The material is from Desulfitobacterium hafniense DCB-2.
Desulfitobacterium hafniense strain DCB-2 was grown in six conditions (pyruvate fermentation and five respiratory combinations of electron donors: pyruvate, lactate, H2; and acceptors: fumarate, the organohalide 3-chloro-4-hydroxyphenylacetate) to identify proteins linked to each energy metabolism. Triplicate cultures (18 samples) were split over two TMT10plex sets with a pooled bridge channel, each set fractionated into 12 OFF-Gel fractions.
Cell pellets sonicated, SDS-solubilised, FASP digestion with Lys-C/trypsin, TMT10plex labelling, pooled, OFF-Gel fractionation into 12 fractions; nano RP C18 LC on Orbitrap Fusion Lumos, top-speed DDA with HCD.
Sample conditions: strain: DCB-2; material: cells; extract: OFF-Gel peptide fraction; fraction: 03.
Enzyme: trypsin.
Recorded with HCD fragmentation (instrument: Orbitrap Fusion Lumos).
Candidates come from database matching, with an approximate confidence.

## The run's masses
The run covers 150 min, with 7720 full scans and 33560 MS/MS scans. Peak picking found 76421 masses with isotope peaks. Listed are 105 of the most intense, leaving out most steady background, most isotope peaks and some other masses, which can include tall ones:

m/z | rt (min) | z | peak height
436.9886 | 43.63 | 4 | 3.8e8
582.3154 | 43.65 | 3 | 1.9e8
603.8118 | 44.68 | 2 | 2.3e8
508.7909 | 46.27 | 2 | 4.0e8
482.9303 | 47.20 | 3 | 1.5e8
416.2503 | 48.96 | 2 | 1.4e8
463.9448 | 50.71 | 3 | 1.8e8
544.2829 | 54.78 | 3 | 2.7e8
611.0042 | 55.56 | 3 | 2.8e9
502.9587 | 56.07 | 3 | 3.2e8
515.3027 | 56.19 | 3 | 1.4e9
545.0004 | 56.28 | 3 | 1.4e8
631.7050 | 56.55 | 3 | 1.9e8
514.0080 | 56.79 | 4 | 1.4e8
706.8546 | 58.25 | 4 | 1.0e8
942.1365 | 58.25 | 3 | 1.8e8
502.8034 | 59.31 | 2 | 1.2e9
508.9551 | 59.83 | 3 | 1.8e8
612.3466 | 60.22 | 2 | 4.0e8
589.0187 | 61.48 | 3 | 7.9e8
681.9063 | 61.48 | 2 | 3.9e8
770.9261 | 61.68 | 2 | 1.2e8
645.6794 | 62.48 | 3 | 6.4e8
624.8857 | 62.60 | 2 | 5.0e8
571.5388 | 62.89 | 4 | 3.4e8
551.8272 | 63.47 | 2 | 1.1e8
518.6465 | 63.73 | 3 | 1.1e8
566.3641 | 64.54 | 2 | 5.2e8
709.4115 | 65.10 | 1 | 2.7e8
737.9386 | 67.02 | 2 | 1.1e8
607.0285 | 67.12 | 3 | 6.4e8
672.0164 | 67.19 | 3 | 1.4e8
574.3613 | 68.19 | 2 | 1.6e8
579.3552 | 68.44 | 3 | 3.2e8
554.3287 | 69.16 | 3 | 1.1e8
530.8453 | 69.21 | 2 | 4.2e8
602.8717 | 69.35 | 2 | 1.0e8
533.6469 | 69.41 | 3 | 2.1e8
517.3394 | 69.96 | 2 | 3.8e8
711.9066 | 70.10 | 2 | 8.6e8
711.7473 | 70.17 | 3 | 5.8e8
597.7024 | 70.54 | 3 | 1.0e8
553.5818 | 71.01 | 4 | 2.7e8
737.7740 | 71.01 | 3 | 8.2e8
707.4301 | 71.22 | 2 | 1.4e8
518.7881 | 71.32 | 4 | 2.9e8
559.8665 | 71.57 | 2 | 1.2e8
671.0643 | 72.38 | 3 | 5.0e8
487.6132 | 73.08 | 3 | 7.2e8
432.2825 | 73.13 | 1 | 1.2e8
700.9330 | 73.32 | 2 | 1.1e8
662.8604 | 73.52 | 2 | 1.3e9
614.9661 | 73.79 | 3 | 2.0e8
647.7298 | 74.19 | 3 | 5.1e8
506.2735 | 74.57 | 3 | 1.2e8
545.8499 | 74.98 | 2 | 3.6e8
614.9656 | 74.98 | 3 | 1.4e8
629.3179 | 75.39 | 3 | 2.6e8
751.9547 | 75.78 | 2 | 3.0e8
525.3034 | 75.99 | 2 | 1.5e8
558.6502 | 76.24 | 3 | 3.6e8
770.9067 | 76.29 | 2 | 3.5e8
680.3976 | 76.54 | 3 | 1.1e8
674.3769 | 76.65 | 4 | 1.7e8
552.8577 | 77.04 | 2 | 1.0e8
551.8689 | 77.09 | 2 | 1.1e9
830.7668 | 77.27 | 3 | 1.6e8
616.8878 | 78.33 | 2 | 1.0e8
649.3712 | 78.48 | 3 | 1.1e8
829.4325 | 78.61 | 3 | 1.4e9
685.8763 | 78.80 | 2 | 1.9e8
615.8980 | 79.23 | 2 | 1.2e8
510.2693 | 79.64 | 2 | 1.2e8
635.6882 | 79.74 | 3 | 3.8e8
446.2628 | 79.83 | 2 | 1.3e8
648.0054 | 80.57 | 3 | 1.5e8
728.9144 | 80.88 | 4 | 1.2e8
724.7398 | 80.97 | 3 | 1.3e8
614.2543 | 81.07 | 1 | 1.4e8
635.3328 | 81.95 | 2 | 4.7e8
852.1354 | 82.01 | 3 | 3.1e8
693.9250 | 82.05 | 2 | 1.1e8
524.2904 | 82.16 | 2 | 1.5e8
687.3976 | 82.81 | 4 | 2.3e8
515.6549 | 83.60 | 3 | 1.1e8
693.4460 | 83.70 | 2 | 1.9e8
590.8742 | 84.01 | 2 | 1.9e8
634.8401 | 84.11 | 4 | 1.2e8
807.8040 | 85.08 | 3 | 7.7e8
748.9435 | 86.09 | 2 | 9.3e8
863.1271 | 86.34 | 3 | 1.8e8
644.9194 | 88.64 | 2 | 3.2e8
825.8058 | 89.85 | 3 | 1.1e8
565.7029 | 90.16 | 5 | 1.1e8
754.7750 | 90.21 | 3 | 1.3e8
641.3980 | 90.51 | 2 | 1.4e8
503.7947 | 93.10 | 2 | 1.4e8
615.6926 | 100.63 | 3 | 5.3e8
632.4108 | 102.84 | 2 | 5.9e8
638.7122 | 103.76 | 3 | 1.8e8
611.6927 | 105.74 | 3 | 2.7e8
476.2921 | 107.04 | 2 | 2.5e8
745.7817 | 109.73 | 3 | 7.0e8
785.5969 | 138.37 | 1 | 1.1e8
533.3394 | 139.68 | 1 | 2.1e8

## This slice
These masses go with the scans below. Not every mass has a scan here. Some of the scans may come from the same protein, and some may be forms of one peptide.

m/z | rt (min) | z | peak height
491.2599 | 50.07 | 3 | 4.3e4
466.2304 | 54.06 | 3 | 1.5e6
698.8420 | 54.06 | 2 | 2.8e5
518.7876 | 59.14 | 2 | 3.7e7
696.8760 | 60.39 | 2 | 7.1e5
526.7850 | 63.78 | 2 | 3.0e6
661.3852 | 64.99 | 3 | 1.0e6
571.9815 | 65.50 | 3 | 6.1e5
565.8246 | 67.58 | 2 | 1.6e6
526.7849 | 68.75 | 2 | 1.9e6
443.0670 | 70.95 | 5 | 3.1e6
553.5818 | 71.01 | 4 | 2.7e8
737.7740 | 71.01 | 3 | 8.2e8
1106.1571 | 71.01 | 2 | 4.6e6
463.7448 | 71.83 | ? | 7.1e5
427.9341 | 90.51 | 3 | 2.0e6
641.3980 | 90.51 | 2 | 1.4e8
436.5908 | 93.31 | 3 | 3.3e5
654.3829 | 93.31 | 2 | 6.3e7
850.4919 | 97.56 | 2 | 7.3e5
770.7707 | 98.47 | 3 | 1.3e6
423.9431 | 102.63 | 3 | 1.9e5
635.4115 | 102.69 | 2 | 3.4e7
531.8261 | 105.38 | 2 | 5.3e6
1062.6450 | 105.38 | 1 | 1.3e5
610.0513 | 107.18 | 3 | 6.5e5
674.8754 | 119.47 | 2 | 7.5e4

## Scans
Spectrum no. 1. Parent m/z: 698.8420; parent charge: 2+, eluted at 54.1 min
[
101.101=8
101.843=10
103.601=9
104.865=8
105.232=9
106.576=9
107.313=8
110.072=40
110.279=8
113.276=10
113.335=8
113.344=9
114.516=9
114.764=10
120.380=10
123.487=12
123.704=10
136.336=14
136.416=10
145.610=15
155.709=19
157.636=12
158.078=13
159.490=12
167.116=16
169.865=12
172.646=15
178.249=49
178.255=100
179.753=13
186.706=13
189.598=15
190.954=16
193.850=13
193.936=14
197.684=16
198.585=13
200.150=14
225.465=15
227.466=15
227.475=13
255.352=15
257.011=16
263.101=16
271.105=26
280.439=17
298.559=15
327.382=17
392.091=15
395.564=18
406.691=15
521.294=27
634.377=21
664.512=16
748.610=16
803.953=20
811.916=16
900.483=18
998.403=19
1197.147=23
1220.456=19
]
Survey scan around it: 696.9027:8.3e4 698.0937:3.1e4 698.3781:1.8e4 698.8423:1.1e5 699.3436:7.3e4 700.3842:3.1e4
Labelled peaks:
271.105,y2 +HD
521.294,b2 +(tmt)-QY
634.377,b3 +L
900.483,b5 +HE
110.072,Imm-H
Candidates, best first:
1) (tmt)-QYLHEPEHD, 90%
From: RNA polymerase sigma factor (Dhaf_3442, B8FPM8)

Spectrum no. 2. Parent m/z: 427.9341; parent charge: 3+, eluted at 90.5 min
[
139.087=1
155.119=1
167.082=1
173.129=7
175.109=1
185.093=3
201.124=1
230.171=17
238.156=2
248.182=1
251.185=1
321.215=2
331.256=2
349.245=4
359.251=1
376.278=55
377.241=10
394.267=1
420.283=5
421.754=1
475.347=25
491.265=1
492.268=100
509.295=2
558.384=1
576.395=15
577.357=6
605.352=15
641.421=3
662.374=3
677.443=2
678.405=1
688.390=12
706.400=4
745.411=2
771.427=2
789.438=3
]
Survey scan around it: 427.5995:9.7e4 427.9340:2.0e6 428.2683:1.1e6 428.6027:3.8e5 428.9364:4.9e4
Labelled peaks:
376.278,y1 +K(tmt)
475.347,y2 +V
576.395,y3 +T
677.443,y4 +T
377.241,b1 +(tmt)-F
492.268,b2 +D
605.352,b3 +I
706.400,b4 +T
359.251,y1-17
558.384,y3-18
688.390,b4-18
789.438,b5-18
349.245,a1
577.357,a3
678.405,a4
173.129,int. TV-28
201.124,int. TV
230.171,whole tag
Candidates, best first:
1) (tmt)-FDITTVK(tmt), 99%
From: Pyruvate:ferredoxin oxidoreductase (Dhaf_0054, B8FY18)

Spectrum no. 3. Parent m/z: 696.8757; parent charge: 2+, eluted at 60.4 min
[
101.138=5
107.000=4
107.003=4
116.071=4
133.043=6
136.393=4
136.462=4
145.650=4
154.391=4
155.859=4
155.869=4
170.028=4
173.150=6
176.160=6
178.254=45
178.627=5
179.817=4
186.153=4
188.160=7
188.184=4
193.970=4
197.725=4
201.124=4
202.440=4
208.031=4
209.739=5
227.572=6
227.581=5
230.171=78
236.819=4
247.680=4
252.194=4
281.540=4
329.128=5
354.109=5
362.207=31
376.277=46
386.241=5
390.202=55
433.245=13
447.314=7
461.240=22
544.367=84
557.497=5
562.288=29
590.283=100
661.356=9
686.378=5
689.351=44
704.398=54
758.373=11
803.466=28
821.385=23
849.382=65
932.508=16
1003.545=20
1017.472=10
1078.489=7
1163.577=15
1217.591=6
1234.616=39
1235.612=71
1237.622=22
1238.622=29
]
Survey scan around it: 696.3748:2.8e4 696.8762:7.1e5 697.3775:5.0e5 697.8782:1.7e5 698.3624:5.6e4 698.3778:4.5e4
Labelled peaks:
376.277,y1 +K(tmt)
447.314,y2 +A
544.367,y3 +P
704.398,y4 +C(cam)
803.466,y5 +V
932.508,y6 +E
1003.545,y7 +A
390.202,b1 +(tmt)-C(cam)
461.240,b2 +A
590.283,b3 +E
689.351,b4 +V
849.382,b5 +C(cam)
1017.472,b7 +PA
362.207,a1
433.245,a2
562.288,a3
661.356,a4
821.385,a5
329.128,int. C(cam)PA
133.043,Imm-C(cam)
230.171,whole tag
Candidates, best first:
1) (tmt)-C(cam)AEVC(cam)PAK(tmt), 99%
From: Pyruvate:ferredoxin oxidoreductase (Dhaf_0054, B8FY18)

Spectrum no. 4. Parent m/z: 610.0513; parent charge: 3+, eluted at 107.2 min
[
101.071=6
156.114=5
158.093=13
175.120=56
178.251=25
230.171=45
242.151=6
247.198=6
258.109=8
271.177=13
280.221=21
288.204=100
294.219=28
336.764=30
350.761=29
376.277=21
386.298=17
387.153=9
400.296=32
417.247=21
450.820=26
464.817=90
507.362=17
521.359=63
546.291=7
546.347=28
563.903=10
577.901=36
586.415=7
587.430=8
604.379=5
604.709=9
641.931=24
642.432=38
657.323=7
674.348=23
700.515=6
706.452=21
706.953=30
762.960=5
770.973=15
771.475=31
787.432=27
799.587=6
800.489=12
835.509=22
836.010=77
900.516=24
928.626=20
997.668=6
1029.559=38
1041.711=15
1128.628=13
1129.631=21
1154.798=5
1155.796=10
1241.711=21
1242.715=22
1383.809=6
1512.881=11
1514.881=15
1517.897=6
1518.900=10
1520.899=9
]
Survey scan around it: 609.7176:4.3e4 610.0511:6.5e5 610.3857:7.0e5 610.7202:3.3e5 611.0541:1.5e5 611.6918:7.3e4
Labelled peaks:
175.120,y1 +R
288.204,y2 +I
417.247,y3 +E
546.291,y4 +E
674.348,y5 +Q
787.432,y6 +I
900.516,y7 +L
1029.559,y8 +E
1128.628,y9 +V
1241.711,y10 +L
587.430,b1 +(tmt)-K(tmt)
294.219,b1^2
700.515,b2 +L
350.761,b2^2
799.587,b3 +V
400.296,b3^2
928.626,b4 +E
464.817,b4^2
1041.711,b5 +L
521.359,b5^2
1154.798,b6 +I
577.901,b6^2
641.931,b7^2 +Q
706.452,b8^2 +E
770.973,b9^2 +E
158.093,y1-17
271.177,y2-17
657.323,y5-17
604.379,precursor-17^3
242.151,int. IQ
258.109,int. QE
387.153,int. QEE
101.071,Imm-Q
230.171,whole tag
604.709,precursor-17^3+i
642.432,b7^2+i
706.953,b8^2+i
1242.715,y10+i
Candidates, best first:
1) (tmt)-K(tmt)LVELIQEEIR, 99%
From: DegV family protein (Dhaf_2746, B8FWG0)

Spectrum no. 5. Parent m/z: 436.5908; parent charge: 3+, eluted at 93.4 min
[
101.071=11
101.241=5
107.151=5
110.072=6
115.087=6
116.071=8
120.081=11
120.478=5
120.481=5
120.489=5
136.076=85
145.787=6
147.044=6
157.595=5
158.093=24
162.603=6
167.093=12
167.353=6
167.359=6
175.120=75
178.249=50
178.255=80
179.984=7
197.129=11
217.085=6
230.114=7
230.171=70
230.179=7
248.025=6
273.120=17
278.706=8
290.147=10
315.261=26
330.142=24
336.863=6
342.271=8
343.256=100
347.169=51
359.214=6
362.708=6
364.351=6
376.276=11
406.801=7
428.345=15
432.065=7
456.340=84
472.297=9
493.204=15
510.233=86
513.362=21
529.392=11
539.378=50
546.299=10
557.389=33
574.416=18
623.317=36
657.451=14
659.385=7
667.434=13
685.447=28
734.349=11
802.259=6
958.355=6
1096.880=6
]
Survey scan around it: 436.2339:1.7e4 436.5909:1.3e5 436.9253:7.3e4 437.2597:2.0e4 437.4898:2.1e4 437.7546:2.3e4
Labelled peaks:
175.120,y1 +R
290.147,y2 +D
347.169,y3 +G
510.233,y4 +Y
623.317,y5 +L
343.256,b1 +(tmt)-L
456.340,b2 +L
557.389,b3 +T
685.447,b4 +Q
158.093,y1-17
273.120,y2-17
330.142,y3-17
493.204,y4-17
734.349,y6-17
539.378,b3-18
667.434,b4-18
315.261,a1
428.345,a2
529.392,a3
657.451,a4
230.114,int. TQ
101.071,Imm-Q
136.076,Imm-Y
230.171,whole tag
Candidates, best first:
1) (tmt)-LLTQLYGDR, 85%
2) (tmt)-LITQLYGDR, 15%
From: Pyruvate:ferredoxin oxidoreductase (Dhaf_0054, B8FY18)

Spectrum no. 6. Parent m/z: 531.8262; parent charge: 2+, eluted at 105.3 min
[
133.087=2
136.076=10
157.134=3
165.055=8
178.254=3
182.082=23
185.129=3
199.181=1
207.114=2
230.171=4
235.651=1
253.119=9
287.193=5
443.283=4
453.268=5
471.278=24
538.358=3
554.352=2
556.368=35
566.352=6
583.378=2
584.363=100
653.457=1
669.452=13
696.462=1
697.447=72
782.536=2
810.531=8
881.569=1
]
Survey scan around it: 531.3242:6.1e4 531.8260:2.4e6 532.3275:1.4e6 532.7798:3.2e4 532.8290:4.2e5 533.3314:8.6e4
Labelled peaks:
182.082,y1 +Y
253.119,y2 +A
287.193,b1 +(tmt)-G
471.278,b3 +PS
584.363,b4 +I
697.447,b5 +I
810.531,b6 +I
881.569,b7 +A
453.268,b3-18
566.352,b4-18
443.283,a3
556.368,a4
669.452,a5
782.536,a6
157.134,int. IA-28
185.129,int. IA
136.076,Imm-Y
230.171,whole tag
Candidates, best first:
1) (tmt)-GPSIIIAY, 99%
From: Pyruvate:ferredoxin oxidoreductase (Dhaf_0054, B8FY18)

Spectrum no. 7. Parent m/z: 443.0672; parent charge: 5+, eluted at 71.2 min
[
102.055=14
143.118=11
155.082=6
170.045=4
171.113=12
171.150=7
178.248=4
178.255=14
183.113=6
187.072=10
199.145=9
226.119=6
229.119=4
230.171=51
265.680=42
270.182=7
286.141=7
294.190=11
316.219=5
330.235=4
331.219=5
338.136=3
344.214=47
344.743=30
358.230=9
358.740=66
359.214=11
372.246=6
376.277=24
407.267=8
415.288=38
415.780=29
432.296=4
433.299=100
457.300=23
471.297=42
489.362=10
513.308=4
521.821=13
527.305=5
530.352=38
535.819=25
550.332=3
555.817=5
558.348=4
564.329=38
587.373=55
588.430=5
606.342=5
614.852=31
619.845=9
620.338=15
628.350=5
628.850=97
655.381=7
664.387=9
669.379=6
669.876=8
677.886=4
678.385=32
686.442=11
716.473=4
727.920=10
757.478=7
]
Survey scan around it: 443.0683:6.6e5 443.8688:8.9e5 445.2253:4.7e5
Labelled peaks:
376.277,y1 +K(tmt)
433.299,y2 +G
530.352,y3 +P
265.680,y3^2
587.373,y4 +G
294.190,y4^2
686.442,y5 +V
757.478,y6 +A
359.214,b1 +(tmt)-E
716.473,b2 +K(tmt)
358.740,b2^2
407.267,b3^2 +P
471.297,b4^2 +Q
535.819,b5^2 +E
564.329,b6^2 +G
628.850,b7^2 +E
678.385,b8^2 +V
727.920,b9^2 +V
415.288,y2-18
527.305,b5-17^2
555.817,b6-17^2
619.845,b7-18^2
620.338,b7-17^2
669.379,b8-18^2
669.876,b8-17^2
331.219,a1
143.118,int. VA-28
155.082,int. GP
171.113,int. VA
171.150,int. VV-28
187.072,int. EG
199.145,int. VV
226.119,int. PQ
229.119,int. EV
270.182,int. VVA
286.141,int. GEV
102.055,Imm-E
230.171,whole tag
Candidates, best first:
1) (tmt)-EK(tmt)PQEGEVVAVGPGK(tmt), 99%
From: Co-chaperonin GroES (groES, B8FNT6)

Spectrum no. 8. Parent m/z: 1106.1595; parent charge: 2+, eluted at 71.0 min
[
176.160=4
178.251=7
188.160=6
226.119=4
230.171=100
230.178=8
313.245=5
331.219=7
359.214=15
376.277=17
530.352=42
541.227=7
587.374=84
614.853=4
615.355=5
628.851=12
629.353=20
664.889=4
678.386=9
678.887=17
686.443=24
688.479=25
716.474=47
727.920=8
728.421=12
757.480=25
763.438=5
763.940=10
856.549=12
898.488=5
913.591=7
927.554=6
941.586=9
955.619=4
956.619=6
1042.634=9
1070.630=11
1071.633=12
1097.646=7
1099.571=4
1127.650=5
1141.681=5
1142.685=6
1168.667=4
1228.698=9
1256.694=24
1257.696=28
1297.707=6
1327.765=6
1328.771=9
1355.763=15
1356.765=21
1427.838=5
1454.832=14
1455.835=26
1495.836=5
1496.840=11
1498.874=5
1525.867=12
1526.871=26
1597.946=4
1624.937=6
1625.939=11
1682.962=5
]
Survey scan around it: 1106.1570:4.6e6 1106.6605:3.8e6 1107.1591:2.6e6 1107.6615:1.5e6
Same neutral mass as scan 7, in a different charge state and at about the same time. Recurring here: scan 7's b7^2, b8^2, b9^2, y1, y3, y4, y5 and y6.
Labelled peaks:
376.277,y1 +K(tmt)
530.352,y3 +PG
587.374,y4 +G
686.443,y5 +V
757.480,y6 +A
856.549,y7 +V
955.619,y8 +V
1141.681,y10 +GE
1495.836,y13 +PQE
359.214,b1 +(tmt)-E
716.474,b2 +K(tmt)
941.586,b4 +PQ
1070.630,b5 +E
1127.650,b6 +G
1256.694,b7 +E
628.851,b7^2
1355.763,b8 +V
678.386,b8^2
1454.832,b9 +V
727.920,b9^2
1525.867,b10 +A
763.438,b10^2
1624.937,b11 +V
331.219,a1
688.479,a2
913.591,a4
1042.634,a5
1228.698,a7
1327.765,a8
1097.646,precursor-17^2
226.119,int. PQ
541.227,int. PQEGE
230.171,whole tag
728.421,b9^2+i
1071.633,b5+i
1142.685,y10+i
1257.696,b7+i
1328.771,a8+i
1356.765,b8+i
1625.939,b11+i
Candidates, best first:
1) (tmt)-EK(tmt)PQEGEVVAVGPGK(tmt), 99%
From: Co-chaperonin GroES (groES, B8FNT6)

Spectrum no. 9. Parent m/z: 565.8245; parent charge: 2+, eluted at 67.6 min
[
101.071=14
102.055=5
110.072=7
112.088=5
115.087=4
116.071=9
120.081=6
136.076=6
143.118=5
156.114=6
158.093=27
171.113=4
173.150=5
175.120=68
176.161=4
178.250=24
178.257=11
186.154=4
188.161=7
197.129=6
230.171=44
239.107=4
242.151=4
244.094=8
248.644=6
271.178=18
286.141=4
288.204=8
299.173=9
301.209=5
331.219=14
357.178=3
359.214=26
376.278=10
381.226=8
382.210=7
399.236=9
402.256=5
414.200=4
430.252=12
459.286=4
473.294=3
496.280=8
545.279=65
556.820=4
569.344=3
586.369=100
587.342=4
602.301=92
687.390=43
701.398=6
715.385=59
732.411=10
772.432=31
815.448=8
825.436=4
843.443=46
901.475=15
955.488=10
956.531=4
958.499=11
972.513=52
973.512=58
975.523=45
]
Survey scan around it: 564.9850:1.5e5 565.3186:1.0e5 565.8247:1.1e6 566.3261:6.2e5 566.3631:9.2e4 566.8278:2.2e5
Labelled peaks:
175.120,y1 +R
288.204,y2 +L
586.369,y5 +GLQ
701.398,y6 +D
772.432,y7 +A
359.214,b1 +(tmt)-E
430.252,b2 +A
545.279,b3 +D
602.301,b4 +G
715.385,b5 +L
843.443,b6 +Q
956.531,b7 +L
158.093,y1-17
271.178,y2-17
399.236,y3-17
569.344,y5-17
825.436,b6-18
331.219,a1
402.256,a2
687.390,a5
815.448,a6
556.820,precursor-18^2
143.118,int. GL-28
171.113,int. GL
242.151,int. LQ
244.094,int. ADG
286.141,int. DGL
299.173,int. GLQ
357.178,int. ADGL
414.200,int. DGLQ
101.071,Imm-Q
102.055,Imm-E
112.088,Imm-R-17
230.171,whole tag
Candidates, best first:
1) (tmt)-EADGLQLR, 99%
From: Pyruvate:ferredoxin oxidoreductase (Dhaf_0054, B8FY18)

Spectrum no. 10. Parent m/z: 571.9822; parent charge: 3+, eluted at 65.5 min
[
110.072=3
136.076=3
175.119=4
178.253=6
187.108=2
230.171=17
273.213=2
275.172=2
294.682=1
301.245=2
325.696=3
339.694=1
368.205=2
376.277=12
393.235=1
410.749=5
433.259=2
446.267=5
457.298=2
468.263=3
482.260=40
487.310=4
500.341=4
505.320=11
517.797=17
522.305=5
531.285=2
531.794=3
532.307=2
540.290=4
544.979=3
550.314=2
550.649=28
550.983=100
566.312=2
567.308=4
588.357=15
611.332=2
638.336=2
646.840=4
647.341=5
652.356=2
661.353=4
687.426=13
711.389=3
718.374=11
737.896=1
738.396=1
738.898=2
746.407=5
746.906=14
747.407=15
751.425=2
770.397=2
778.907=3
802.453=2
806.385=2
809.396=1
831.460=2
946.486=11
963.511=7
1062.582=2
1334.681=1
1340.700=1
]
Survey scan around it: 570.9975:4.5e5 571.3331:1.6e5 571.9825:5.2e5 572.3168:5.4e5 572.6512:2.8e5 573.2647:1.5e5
Labelled peaks:
376.277,y1 +K(tmt)
505.320,y2 +E
652.356,y3 +M(ox)
751.425,y4 +V
661.353,y9^2
393.235,b1 +(tmt)-Y
275.172,b2^2 +R
339.694,b3^2 +E
368.205,b4^2 +G
963.511,b6 +LD
482.260,b6^2
1062.582,b7 +V
531.794,b7^2
487.310,y2-18
588.357,y3-64
687.426,y4-64
802.453,y5-64
532.307,b2-17
718.374,b4-17
831.460,b5-17
946.486,b6-17
550.649,precursor-64^3
136.076,Imm-Y
230.171,whole tag
Candidates, best first:
1) (tmt)-YREGLDVM(ox)EK(tmt), 99%
From: Stage 0 sporulation protein A homolog (Dhaf_4304, B8FUN9)

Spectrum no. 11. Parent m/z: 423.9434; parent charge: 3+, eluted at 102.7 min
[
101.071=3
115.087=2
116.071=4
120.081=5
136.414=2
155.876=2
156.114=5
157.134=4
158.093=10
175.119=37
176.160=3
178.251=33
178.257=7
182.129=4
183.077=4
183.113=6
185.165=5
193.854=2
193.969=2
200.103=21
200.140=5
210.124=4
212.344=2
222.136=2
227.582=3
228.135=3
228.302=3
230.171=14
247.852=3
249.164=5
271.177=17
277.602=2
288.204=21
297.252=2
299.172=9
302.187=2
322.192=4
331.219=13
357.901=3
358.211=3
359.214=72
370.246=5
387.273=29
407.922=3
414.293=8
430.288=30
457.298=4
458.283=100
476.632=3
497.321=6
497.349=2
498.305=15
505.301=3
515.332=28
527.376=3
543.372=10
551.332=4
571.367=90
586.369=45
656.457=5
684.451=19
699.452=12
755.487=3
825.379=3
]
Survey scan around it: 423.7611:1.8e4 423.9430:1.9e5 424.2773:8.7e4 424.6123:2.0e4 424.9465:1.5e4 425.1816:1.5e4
Labelled peaks:
175.119,y1 +R
288.204,y2 +L
387.273,y3 +V
515.332,y4 +Q
586.369,y5 +A
699.452,y6 +L
359.214,b1 +(tmt)-E
458.283,b2 +V
571.367,b3 +L
684.451,b4 +L
755.487,b5 +A
158.093,y1-17
271.177,y2-17
370.246,y3-17
497.321,y4-18
498.305,y4-17
331.219,a1
430.288,a2
543.372,a3
656.457,a4
200.103,int. AQ
200.140,int. QV-28
228.135,int. QV
299.172,int. AQV
101.071,Imm-Q
230.171,whole tag
Candidates, best first:
1) (tmt)-EVLLAQVLR, 99%
From: Large ribosomal subunit protein uL10 (rplJ, B8G1V2)

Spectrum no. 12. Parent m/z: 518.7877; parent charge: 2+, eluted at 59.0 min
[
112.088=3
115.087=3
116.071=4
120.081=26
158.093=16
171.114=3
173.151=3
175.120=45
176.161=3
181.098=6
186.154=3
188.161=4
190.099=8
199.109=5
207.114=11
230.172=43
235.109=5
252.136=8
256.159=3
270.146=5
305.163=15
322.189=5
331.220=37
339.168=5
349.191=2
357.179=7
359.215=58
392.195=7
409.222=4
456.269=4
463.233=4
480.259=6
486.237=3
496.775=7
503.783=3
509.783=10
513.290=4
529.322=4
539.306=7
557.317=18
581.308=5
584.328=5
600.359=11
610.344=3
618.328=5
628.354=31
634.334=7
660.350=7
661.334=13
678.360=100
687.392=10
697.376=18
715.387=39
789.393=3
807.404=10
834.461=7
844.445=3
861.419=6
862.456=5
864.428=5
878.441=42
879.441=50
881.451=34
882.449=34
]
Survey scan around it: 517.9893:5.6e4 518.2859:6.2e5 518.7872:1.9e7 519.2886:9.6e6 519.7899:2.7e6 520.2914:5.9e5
Labelled peaks:
175.120,y1 +R
322.189,y2 +F
409.222,y3 +S
480.259,y4 +A
581.308,y5 +T
678.360,y6 +P
359.215,b1 +(tmt)-E
456.269,b2 +P
557.317,b3 +T
628.354,b4 +A
715.387,b5 +S
862.456,b6 +F
158.093,y1-17
305.163,y2-17
392.195,y3-17
463.233,y4-17
660.350,y6-18
661.334,y6-17
539.306,b3-18
610.344,b4-18
697.376,b5-18
844.445,b6-18
331.220,a1
529.322,a3
600.359,a4
687.392,a5
834.461,a6
509.783,precursor-18^2
171.114,int. PT-28
181.098,int. PT-18
199.109,int. PT
207.114,int. SF-28
235.109,int. SF
252.136,int. PTA-18
270.146,int. PTA
357.179,int. PTAS
112.088,Imm-R-17
120.081,Imm-F
230.172,whole tag
Candidates, best first:
1) (tmt)-EPTASFR, 99%
From: Pyruvate:ferredoxin oxidoreductase (Dhaf_0054, B8FY18)

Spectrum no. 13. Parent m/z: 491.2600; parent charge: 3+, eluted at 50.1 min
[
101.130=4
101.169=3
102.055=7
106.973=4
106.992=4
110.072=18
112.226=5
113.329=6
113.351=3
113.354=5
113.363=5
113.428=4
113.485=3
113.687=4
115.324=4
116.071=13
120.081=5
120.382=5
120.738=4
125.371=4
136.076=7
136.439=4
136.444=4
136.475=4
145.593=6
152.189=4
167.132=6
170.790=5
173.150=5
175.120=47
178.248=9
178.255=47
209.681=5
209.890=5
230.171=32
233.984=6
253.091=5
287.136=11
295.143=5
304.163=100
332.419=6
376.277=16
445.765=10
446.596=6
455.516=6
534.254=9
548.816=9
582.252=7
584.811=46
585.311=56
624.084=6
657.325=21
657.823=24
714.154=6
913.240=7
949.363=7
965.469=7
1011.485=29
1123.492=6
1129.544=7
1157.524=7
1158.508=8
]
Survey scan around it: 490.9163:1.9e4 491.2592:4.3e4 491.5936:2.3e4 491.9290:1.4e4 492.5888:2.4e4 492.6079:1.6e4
Labelled peaks: none
Candidates, best first: no confident match

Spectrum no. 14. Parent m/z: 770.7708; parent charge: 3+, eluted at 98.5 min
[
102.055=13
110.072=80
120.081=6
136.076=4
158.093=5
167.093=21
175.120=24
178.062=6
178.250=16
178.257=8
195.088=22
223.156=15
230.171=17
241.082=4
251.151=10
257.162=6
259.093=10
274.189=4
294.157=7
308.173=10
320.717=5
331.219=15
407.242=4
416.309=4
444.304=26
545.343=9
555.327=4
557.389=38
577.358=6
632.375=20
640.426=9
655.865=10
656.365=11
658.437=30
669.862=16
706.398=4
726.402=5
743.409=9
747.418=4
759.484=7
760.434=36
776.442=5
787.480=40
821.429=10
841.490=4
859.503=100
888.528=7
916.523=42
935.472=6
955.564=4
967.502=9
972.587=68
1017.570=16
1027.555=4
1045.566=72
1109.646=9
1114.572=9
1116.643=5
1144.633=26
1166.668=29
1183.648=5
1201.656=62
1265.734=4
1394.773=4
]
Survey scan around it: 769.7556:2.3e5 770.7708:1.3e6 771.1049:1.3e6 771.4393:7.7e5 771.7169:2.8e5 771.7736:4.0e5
Labelled peaks:
175.120,y1 +R
274.189,y2 +V
545.343,y5 +GTI
632.375,y6 +S
760.434,y7 +Q
859.503,y8 +V
972.587,y9 +I
1109.646,y10 +H
555.327,y10^2
1166.668,y11 +G
1265.734,y12 +V
1394.773,y13 +E
331.219,b1 +(tmt)-T
444.304,b2 +L
557.389,b3 +L
658.437,b4 +T
787.480,b5 +E
916.523,b6 +E
1045.566,b7 +E
1144.633,b8 +V
1201.656,b9 +G
669.862,b10^2 +H
726.402,b11^2 +I
158.093,y1-17
257.162,y2-17
743.409,y7-17
841.490,y8-18
955.564,y9-17
640.426,b4-18
1027.555,b7-18
1183.648,b9-18
416.309,a2
759.484,a5
888.528,a6
1017.570,a7
1116.643,a8
167.093,int. GH-28
195.088,int. GH
223.156,int. HI-28
241.082,int. EE-18
251.151,int. HI
259.093,int. EE
294.157,int. VGH
308.173,int. GHI
407.242,int. VGHI
102.055,Imm-E
110.072,Imm-H
230.171,whole tag
Candidates, best first:
1) (tmt)-TLLTEEEVGHIVQSGTIVR, 99%
From: Transcriptional regulator, Crp/Fnr family (Dhaf_3158, B8G1C8)

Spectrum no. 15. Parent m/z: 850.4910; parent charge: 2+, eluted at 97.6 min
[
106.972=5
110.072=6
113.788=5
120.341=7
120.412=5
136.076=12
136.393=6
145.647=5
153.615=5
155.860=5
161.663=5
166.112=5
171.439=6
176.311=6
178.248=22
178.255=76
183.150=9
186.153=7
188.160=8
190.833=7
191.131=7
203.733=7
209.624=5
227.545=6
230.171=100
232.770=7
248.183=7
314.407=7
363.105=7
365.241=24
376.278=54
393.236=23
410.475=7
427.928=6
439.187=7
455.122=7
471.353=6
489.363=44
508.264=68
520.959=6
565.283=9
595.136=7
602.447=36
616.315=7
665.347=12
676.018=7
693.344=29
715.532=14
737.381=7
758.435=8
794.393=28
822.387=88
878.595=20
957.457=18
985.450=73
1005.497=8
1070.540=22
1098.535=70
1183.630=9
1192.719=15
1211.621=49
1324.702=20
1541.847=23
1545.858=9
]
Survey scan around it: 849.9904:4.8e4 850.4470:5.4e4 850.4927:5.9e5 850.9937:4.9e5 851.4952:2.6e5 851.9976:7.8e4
Labelled peaks:
376.278,y1 +K(tmt)
489.363,y2 +L
602.447,y3 +I
715.532,y4 +L
878.595,y5 +Y
1192.719,y8 +GQE
393.236,b1 +(tmt)-Y
508.264,b2 +D
565.283,b3 +G
693.344,b4 +Q
822.387,b5 +E
985.450,b6 +Y
1098.535,b7 +L
1211.621,b8 +I
1324.702,b9 +L
471.353,y2-18
365.241,a1
665.347,a4
794.393,a5
957.457,a6
1070.540,a7
1183.630,a8
136.076,Imm-Y
230.171,whole tag
Candidates, best first:
1) (tmt)-YDGQEYLILK(tmt), 99%
From: Co-chaperonin GroES (groES, B8FNT6)

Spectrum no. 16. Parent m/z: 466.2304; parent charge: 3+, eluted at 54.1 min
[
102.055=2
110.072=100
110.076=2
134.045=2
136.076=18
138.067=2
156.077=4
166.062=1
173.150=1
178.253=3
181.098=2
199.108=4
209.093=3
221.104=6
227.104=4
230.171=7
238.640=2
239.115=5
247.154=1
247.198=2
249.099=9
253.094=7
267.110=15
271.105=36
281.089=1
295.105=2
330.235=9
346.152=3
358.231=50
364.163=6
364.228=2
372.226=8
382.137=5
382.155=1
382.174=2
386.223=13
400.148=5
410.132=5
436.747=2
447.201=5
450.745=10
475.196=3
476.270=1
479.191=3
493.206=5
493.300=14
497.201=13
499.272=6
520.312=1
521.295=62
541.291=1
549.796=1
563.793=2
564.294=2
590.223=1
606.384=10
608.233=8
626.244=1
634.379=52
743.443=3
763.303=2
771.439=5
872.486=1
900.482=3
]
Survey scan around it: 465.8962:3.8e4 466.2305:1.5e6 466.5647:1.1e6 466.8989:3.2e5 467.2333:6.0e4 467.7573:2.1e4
The same neutral mass as scan 1, at another charge and at about the same time. Shared peaks include that scan's b2, b3, b5 and y2.
Labelled peaks:
134.045,y1 +D
271.105,y2 +H
400.148,y3 +E
497.201,y4 +P
626.244,y5 +E
763.303,y6 +H
382.155,y6^2
358.231,b1 +(tmt)-Q
521.295,b2 +Y
634.379,b3 +L
771.439,b4 +H
386.223,b4^2
900.482,b5 +E
450.745,b5^2
499.272,b6^2 +P
563.793,b7^2 +E
253.094,y2-18
382.137,y3-18
479.191,y4-18
608.233,y5-18
330.235,a1
493.300,a2
606.384,a3
743.443,a4
872.486,a5
199.108,int. EP-28
209.093,int. EP-18
227.104,int. EP
239.115,int. HE-28
249.099,int. HE-18
267.110,int. HE
346.152,int. HEP-18
364.163,int. HEP
493.206,int. HEPE
102.055,Imm-E
110.072,Imm-H
136.076,Imm-Y
230.171,whole tag
564.294,b7^2+i
Candidates, best first:
1) (tmt)-QYLHEPEHD, 99%
From: RNA polymerase sigma factor (Dhaf_3442, B8FPM8)

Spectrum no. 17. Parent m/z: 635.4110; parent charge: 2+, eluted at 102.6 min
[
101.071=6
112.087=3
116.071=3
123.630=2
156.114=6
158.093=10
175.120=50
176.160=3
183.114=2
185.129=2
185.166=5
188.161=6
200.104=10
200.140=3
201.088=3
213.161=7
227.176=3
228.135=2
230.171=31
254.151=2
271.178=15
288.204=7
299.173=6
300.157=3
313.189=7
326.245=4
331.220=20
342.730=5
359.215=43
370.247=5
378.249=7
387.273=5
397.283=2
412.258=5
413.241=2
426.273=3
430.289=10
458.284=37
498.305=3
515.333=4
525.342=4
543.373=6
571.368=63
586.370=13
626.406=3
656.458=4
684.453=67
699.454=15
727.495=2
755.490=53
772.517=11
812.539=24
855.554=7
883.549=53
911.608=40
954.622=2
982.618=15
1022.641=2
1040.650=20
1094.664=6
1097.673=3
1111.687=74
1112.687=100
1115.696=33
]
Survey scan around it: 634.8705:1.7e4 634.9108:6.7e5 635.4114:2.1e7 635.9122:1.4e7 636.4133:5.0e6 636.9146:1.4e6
Same neutral mass as scan 11, at another charge and at about the same time. The peaks in common include scan 11's b4, b5, y1, y2, y3, y4, y5 and y6.
Labelled peaks:
175.120,y1 +R
288.204,y2 +L
387.273,y3 +V
515.333,y4 +Q
586.370,y5 +A
699.454,y6 +L
812.539,y7 +L
911.608,y8 +V
359.215,b1 +(tmt)-E
458.284,b2 +V
571.368,b3 +L
684.453,b4 +L
755.490,b5 +A
883.549,b6 +Q
982.618,b7 +V
158.093,y1-17
271.178,y2-17
370.247,y3-17
498.305,y4-17
331.220,a1
430.289,a2
543.373,a3
656.458,a4
727.495,a5
855.554,a6
954.622,a7
626.406,precursor-18^2
185.129,int. LA
185.166,int. VL-28
200.104,int. AQ
200.140,int. QV-28
213.161,int. VL
227.176,int. LL
228.135,int. QV
299.173,int. AQV
313.189,int. LAQ
326.245,int. VLL
397.283,int. VLLA
412.258,int. LAQV
426.273,int. LLAQ
101.071,Imm-Q
112.087,Imm-R-17
230.171,whole tag
Candidates, best first:
1) (tmt)-EVLLAQVLR, 99%
From: Large ribosomal subunit protein uL10 (rplJ, B8G1V2)

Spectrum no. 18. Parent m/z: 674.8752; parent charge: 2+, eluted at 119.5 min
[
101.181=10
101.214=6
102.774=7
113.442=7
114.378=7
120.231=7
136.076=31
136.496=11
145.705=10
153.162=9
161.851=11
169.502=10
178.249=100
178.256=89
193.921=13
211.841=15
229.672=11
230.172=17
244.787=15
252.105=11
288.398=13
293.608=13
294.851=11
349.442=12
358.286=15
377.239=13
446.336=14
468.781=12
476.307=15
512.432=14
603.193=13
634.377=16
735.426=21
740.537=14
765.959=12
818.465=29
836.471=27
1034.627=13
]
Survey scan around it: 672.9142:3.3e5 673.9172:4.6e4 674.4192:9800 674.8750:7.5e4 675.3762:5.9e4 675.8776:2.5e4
Labelled peaks:
377.239,b1 +(tmt)-F
476.307,b2 +V
634.377,b4 +GT
735.426,b5 +T
836.471,b6 +T
818.465,b6-18
136.076,Imm-Y
230.172,whole tag
Candidates, best first:
1) (tmt)-FVGTTTIYAF, 99%
From: DNA-3-methyladenine glycosylase I (Dhaf_1933, B8FR58)

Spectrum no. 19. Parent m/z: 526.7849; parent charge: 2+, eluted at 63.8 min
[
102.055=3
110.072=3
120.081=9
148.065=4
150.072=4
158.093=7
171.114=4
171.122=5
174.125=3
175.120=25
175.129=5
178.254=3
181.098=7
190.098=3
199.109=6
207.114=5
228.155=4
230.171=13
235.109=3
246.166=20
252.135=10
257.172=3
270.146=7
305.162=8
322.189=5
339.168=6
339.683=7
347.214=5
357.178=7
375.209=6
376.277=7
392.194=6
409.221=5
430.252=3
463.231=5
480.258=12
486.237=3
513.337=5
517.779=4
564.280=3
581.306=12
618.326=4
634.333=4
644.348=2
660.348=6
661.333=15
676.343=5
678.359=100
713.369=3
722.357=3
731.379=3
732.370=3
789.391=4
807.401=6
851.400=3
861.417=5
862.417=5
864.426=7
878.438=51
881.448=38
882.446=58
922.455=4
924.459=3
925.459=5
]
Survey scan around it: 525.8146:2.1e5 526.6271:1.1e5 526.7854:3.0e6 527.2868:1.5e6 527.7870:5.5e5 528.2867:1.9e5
Labelled peaks: none
Candidates, best first: no confident match

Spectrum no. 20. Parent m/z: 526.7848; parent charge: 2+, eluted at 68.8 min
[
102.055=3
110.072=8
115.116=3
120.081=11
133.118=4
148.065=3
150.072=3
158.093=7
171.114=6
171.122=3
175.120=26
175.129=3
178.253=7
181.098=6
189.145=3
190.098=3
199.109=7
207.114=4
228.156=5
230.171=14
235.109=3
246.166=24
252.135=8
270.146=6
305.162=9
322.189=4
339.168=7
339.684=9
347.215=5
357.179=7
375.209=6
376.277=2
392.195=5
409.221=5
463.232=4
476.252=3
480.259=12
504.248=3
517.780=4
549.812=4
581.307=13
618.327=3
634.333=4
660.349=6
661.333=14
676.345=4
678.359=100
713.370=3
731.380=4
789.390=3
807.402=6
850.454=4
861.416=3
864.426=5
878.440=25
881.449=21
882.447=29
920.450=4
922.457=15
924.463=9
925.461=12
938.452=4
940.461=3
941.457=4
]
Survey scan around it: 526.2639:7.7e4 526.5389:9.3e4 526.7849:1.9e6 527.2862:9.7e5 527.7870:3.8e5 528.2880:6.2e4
Labelled peaks: none
Candidates, best first: not identified

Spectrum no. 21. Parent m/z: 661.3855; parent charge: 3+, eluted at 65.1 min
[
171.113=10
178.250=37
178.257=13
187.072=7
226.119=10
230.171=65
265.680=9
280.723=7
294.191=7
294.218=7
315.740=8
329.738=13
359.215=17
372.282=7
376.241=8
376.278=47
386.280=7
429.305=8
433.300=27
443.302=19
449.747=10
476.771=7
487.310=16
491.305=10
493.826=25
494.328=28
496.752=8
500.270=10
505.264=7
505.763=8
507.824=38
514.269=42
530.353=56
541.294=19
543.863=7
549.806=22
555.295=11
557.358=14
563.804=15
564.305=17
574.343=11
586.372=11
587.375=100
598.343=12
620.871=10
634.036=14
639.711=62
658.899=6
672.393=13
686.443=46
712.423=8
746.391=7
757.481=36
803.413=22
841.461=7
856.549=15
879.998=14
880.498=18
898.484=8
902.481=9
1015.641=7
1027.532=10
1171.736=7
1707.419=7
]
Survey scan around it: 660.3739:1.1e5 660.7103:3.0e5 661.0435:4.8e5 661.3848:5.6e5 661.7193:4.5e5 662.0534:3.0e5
Against scan 7, the neutral mass is about 229.16 Da lighter. Recurring here: scan 7's y1, y2, y3, y3^2, y4, y4^2, y5 and y6. Shifted by that mass, divided by the ion's charge: that scan's b2 to 487.310, b6^2 to 449.747, b7^2 to 514.269, b8^2 to 563.804.
Labelled peaks:
376.278,y1 +K(tmt)
433.300,y2 +G
530.353,y3 +P
265.680,y3^2
587.375,y4 +G
294.191,y4^2
686.443,y5 +V
757.481,y6 +A
856.549,y7 +V
487.310,b2 +EK(tmt)
712.423,b4 +PQ
841.461,b5 +E
898.484,b6 +G
449.747,b6^2
1027.532,b7 +E
514.269,b7^2
563.804,b8^2 +V
505.264,b7-18^2
555.295,b8-17^2
171.113,int. VA
187.072,int. EG
226.119,int. PQ
230.171,whole tag
505.763,b7-18^2+i
564.305,b8^2+i
Candidates, best first:
1) EK(tmt)PQEGEVVAVGPGK(tmt), 99%
From: Co-chaperonin GroES (groES, B8FNT6)

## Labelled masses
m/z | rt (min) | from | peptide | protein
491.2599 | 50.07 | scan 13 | unknown | -
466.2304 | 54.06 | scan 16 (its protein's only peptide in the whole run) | (tmt)-QYLHEPEHD | RNA polymerase sigma factor (B8FPM8) (rests on one peptide)
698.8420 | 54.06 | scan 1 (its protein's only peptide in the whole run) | (tmt)-QYLHEPEHD | RNA polymerase sigma factor (B8FPM8) (rests on one peptide)
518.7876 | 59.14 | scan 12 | (tmt)-EPTASFR | Pyruvate:ferredoxin oxidoreductase (B8FY18)
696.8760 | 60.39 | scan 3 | (tmt)-C(cam)AEVC(cam)PAK(tmt) | Pyruvate:ferredoxin oxidoreductase (B8FY18)
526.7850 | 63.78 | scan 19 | unknown | -
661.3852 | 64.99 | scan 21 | EK(tmt)PQEGEVVAVGPGK(tmt) | groES
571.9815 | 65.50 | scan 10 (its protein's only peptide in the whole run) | (tmt)-YREGLDVM(ox)EK(tmt) | Stage 0 sporulation protein A homolog (B8FUN9) (rests on one peptide)
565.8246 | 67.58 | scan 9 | (tmt)-EADGLQLR | Pyruvate:ferredoxin oxidoreductase (B8FY18)
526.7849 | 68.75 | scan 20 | unknown | -
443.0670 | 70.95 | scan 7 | (tmt)-EK(tmt)PQEGEVVAVGPGK(tmt) | groES
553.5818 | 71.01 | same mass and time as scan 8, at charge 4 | (tmt)-EK(tmt)PQEGEVVAVGPGK(tmt) | groES
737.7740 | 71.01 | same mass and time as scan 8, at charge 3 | (tmt)-EK(tmt)PQEGEVVAVGPGK(tmt) | groES
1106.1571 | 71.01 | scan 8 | (tmt)-EK(tmt)PQEGEVVAVGPGK(tmt) | groES
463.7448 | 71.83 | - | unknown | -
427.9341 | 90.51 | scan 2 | (tmt)-FDITTVK(tmt) | Pyruvate:ferredoxin oxidoreductase (B8FY18)
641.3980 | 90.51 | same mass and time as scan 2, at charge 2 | (tmt)-FDITTVK(tmt) | Pyruvate:ferredoxin oxidoreductase (B8FY18)
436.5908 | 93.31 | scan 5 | (tmt)-LLTQLYGDR | Pyruvate:ferredoxin oxidoreductase (B8FY18)
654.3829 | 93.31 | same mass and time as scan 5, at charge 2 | (tmt)-LLTQLYGDR | Pyruvate:ferredoxin oxidoreductase (B8FY18)
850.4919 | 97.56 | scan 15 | (tmt)-YDGQEYLILK(tmt) | groES
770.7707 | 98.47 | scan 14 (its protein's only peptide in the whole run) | (tmt)-TLLTEEEVGHIVQSGTIVR | Transcriptional regulator, Crp/Fnr family (B8G1C8) (rests on one peptide)
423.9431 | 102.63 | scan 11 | (tmt)-EVLLAQVLR | rplJ
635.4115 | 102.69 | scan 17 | (tmt)-EVLLAQVLR | rplJ
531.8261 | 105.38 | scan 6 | (tmt)-GPSIIIAY | Pyruvate:ferredoxin oxidoreductase (B8FY18)
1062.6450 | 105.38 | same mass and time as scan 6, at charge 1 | (tmt)-GPSIIIAY | Pyruvate:ferredoxin oxidoreductase (B8FY18)
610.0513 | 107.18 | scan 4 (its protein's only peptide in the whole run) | (tmt)-K(tmt)LVELIQEEIR | DegV family protein (B8FWG0) (rests on one peptide)
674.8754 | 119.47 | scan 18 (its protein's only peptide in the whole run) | (tmt)-FVGTTTIYAF | DNA-3-methyladenine glycosylase I (B8FR58) (rests on one peptide)

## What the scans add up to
- Scans 2, 3, 5, 6, 9 and 12: 6 peptides of Pyruvate:ferredoxin oxidoreductase (Dhaf_0054, B8FY18). These scans cover residues 732-739, 753-760, 793-799, 825-833, 1065-1072 and 1123-1129 of its 1176 residues.
- Scans 7, 8, 15 and 21: 2 peptides of Co-chaperonin GroES (groES, B8FNT6). These scans cover residues 33-47 and 76-85 of its 94 residues.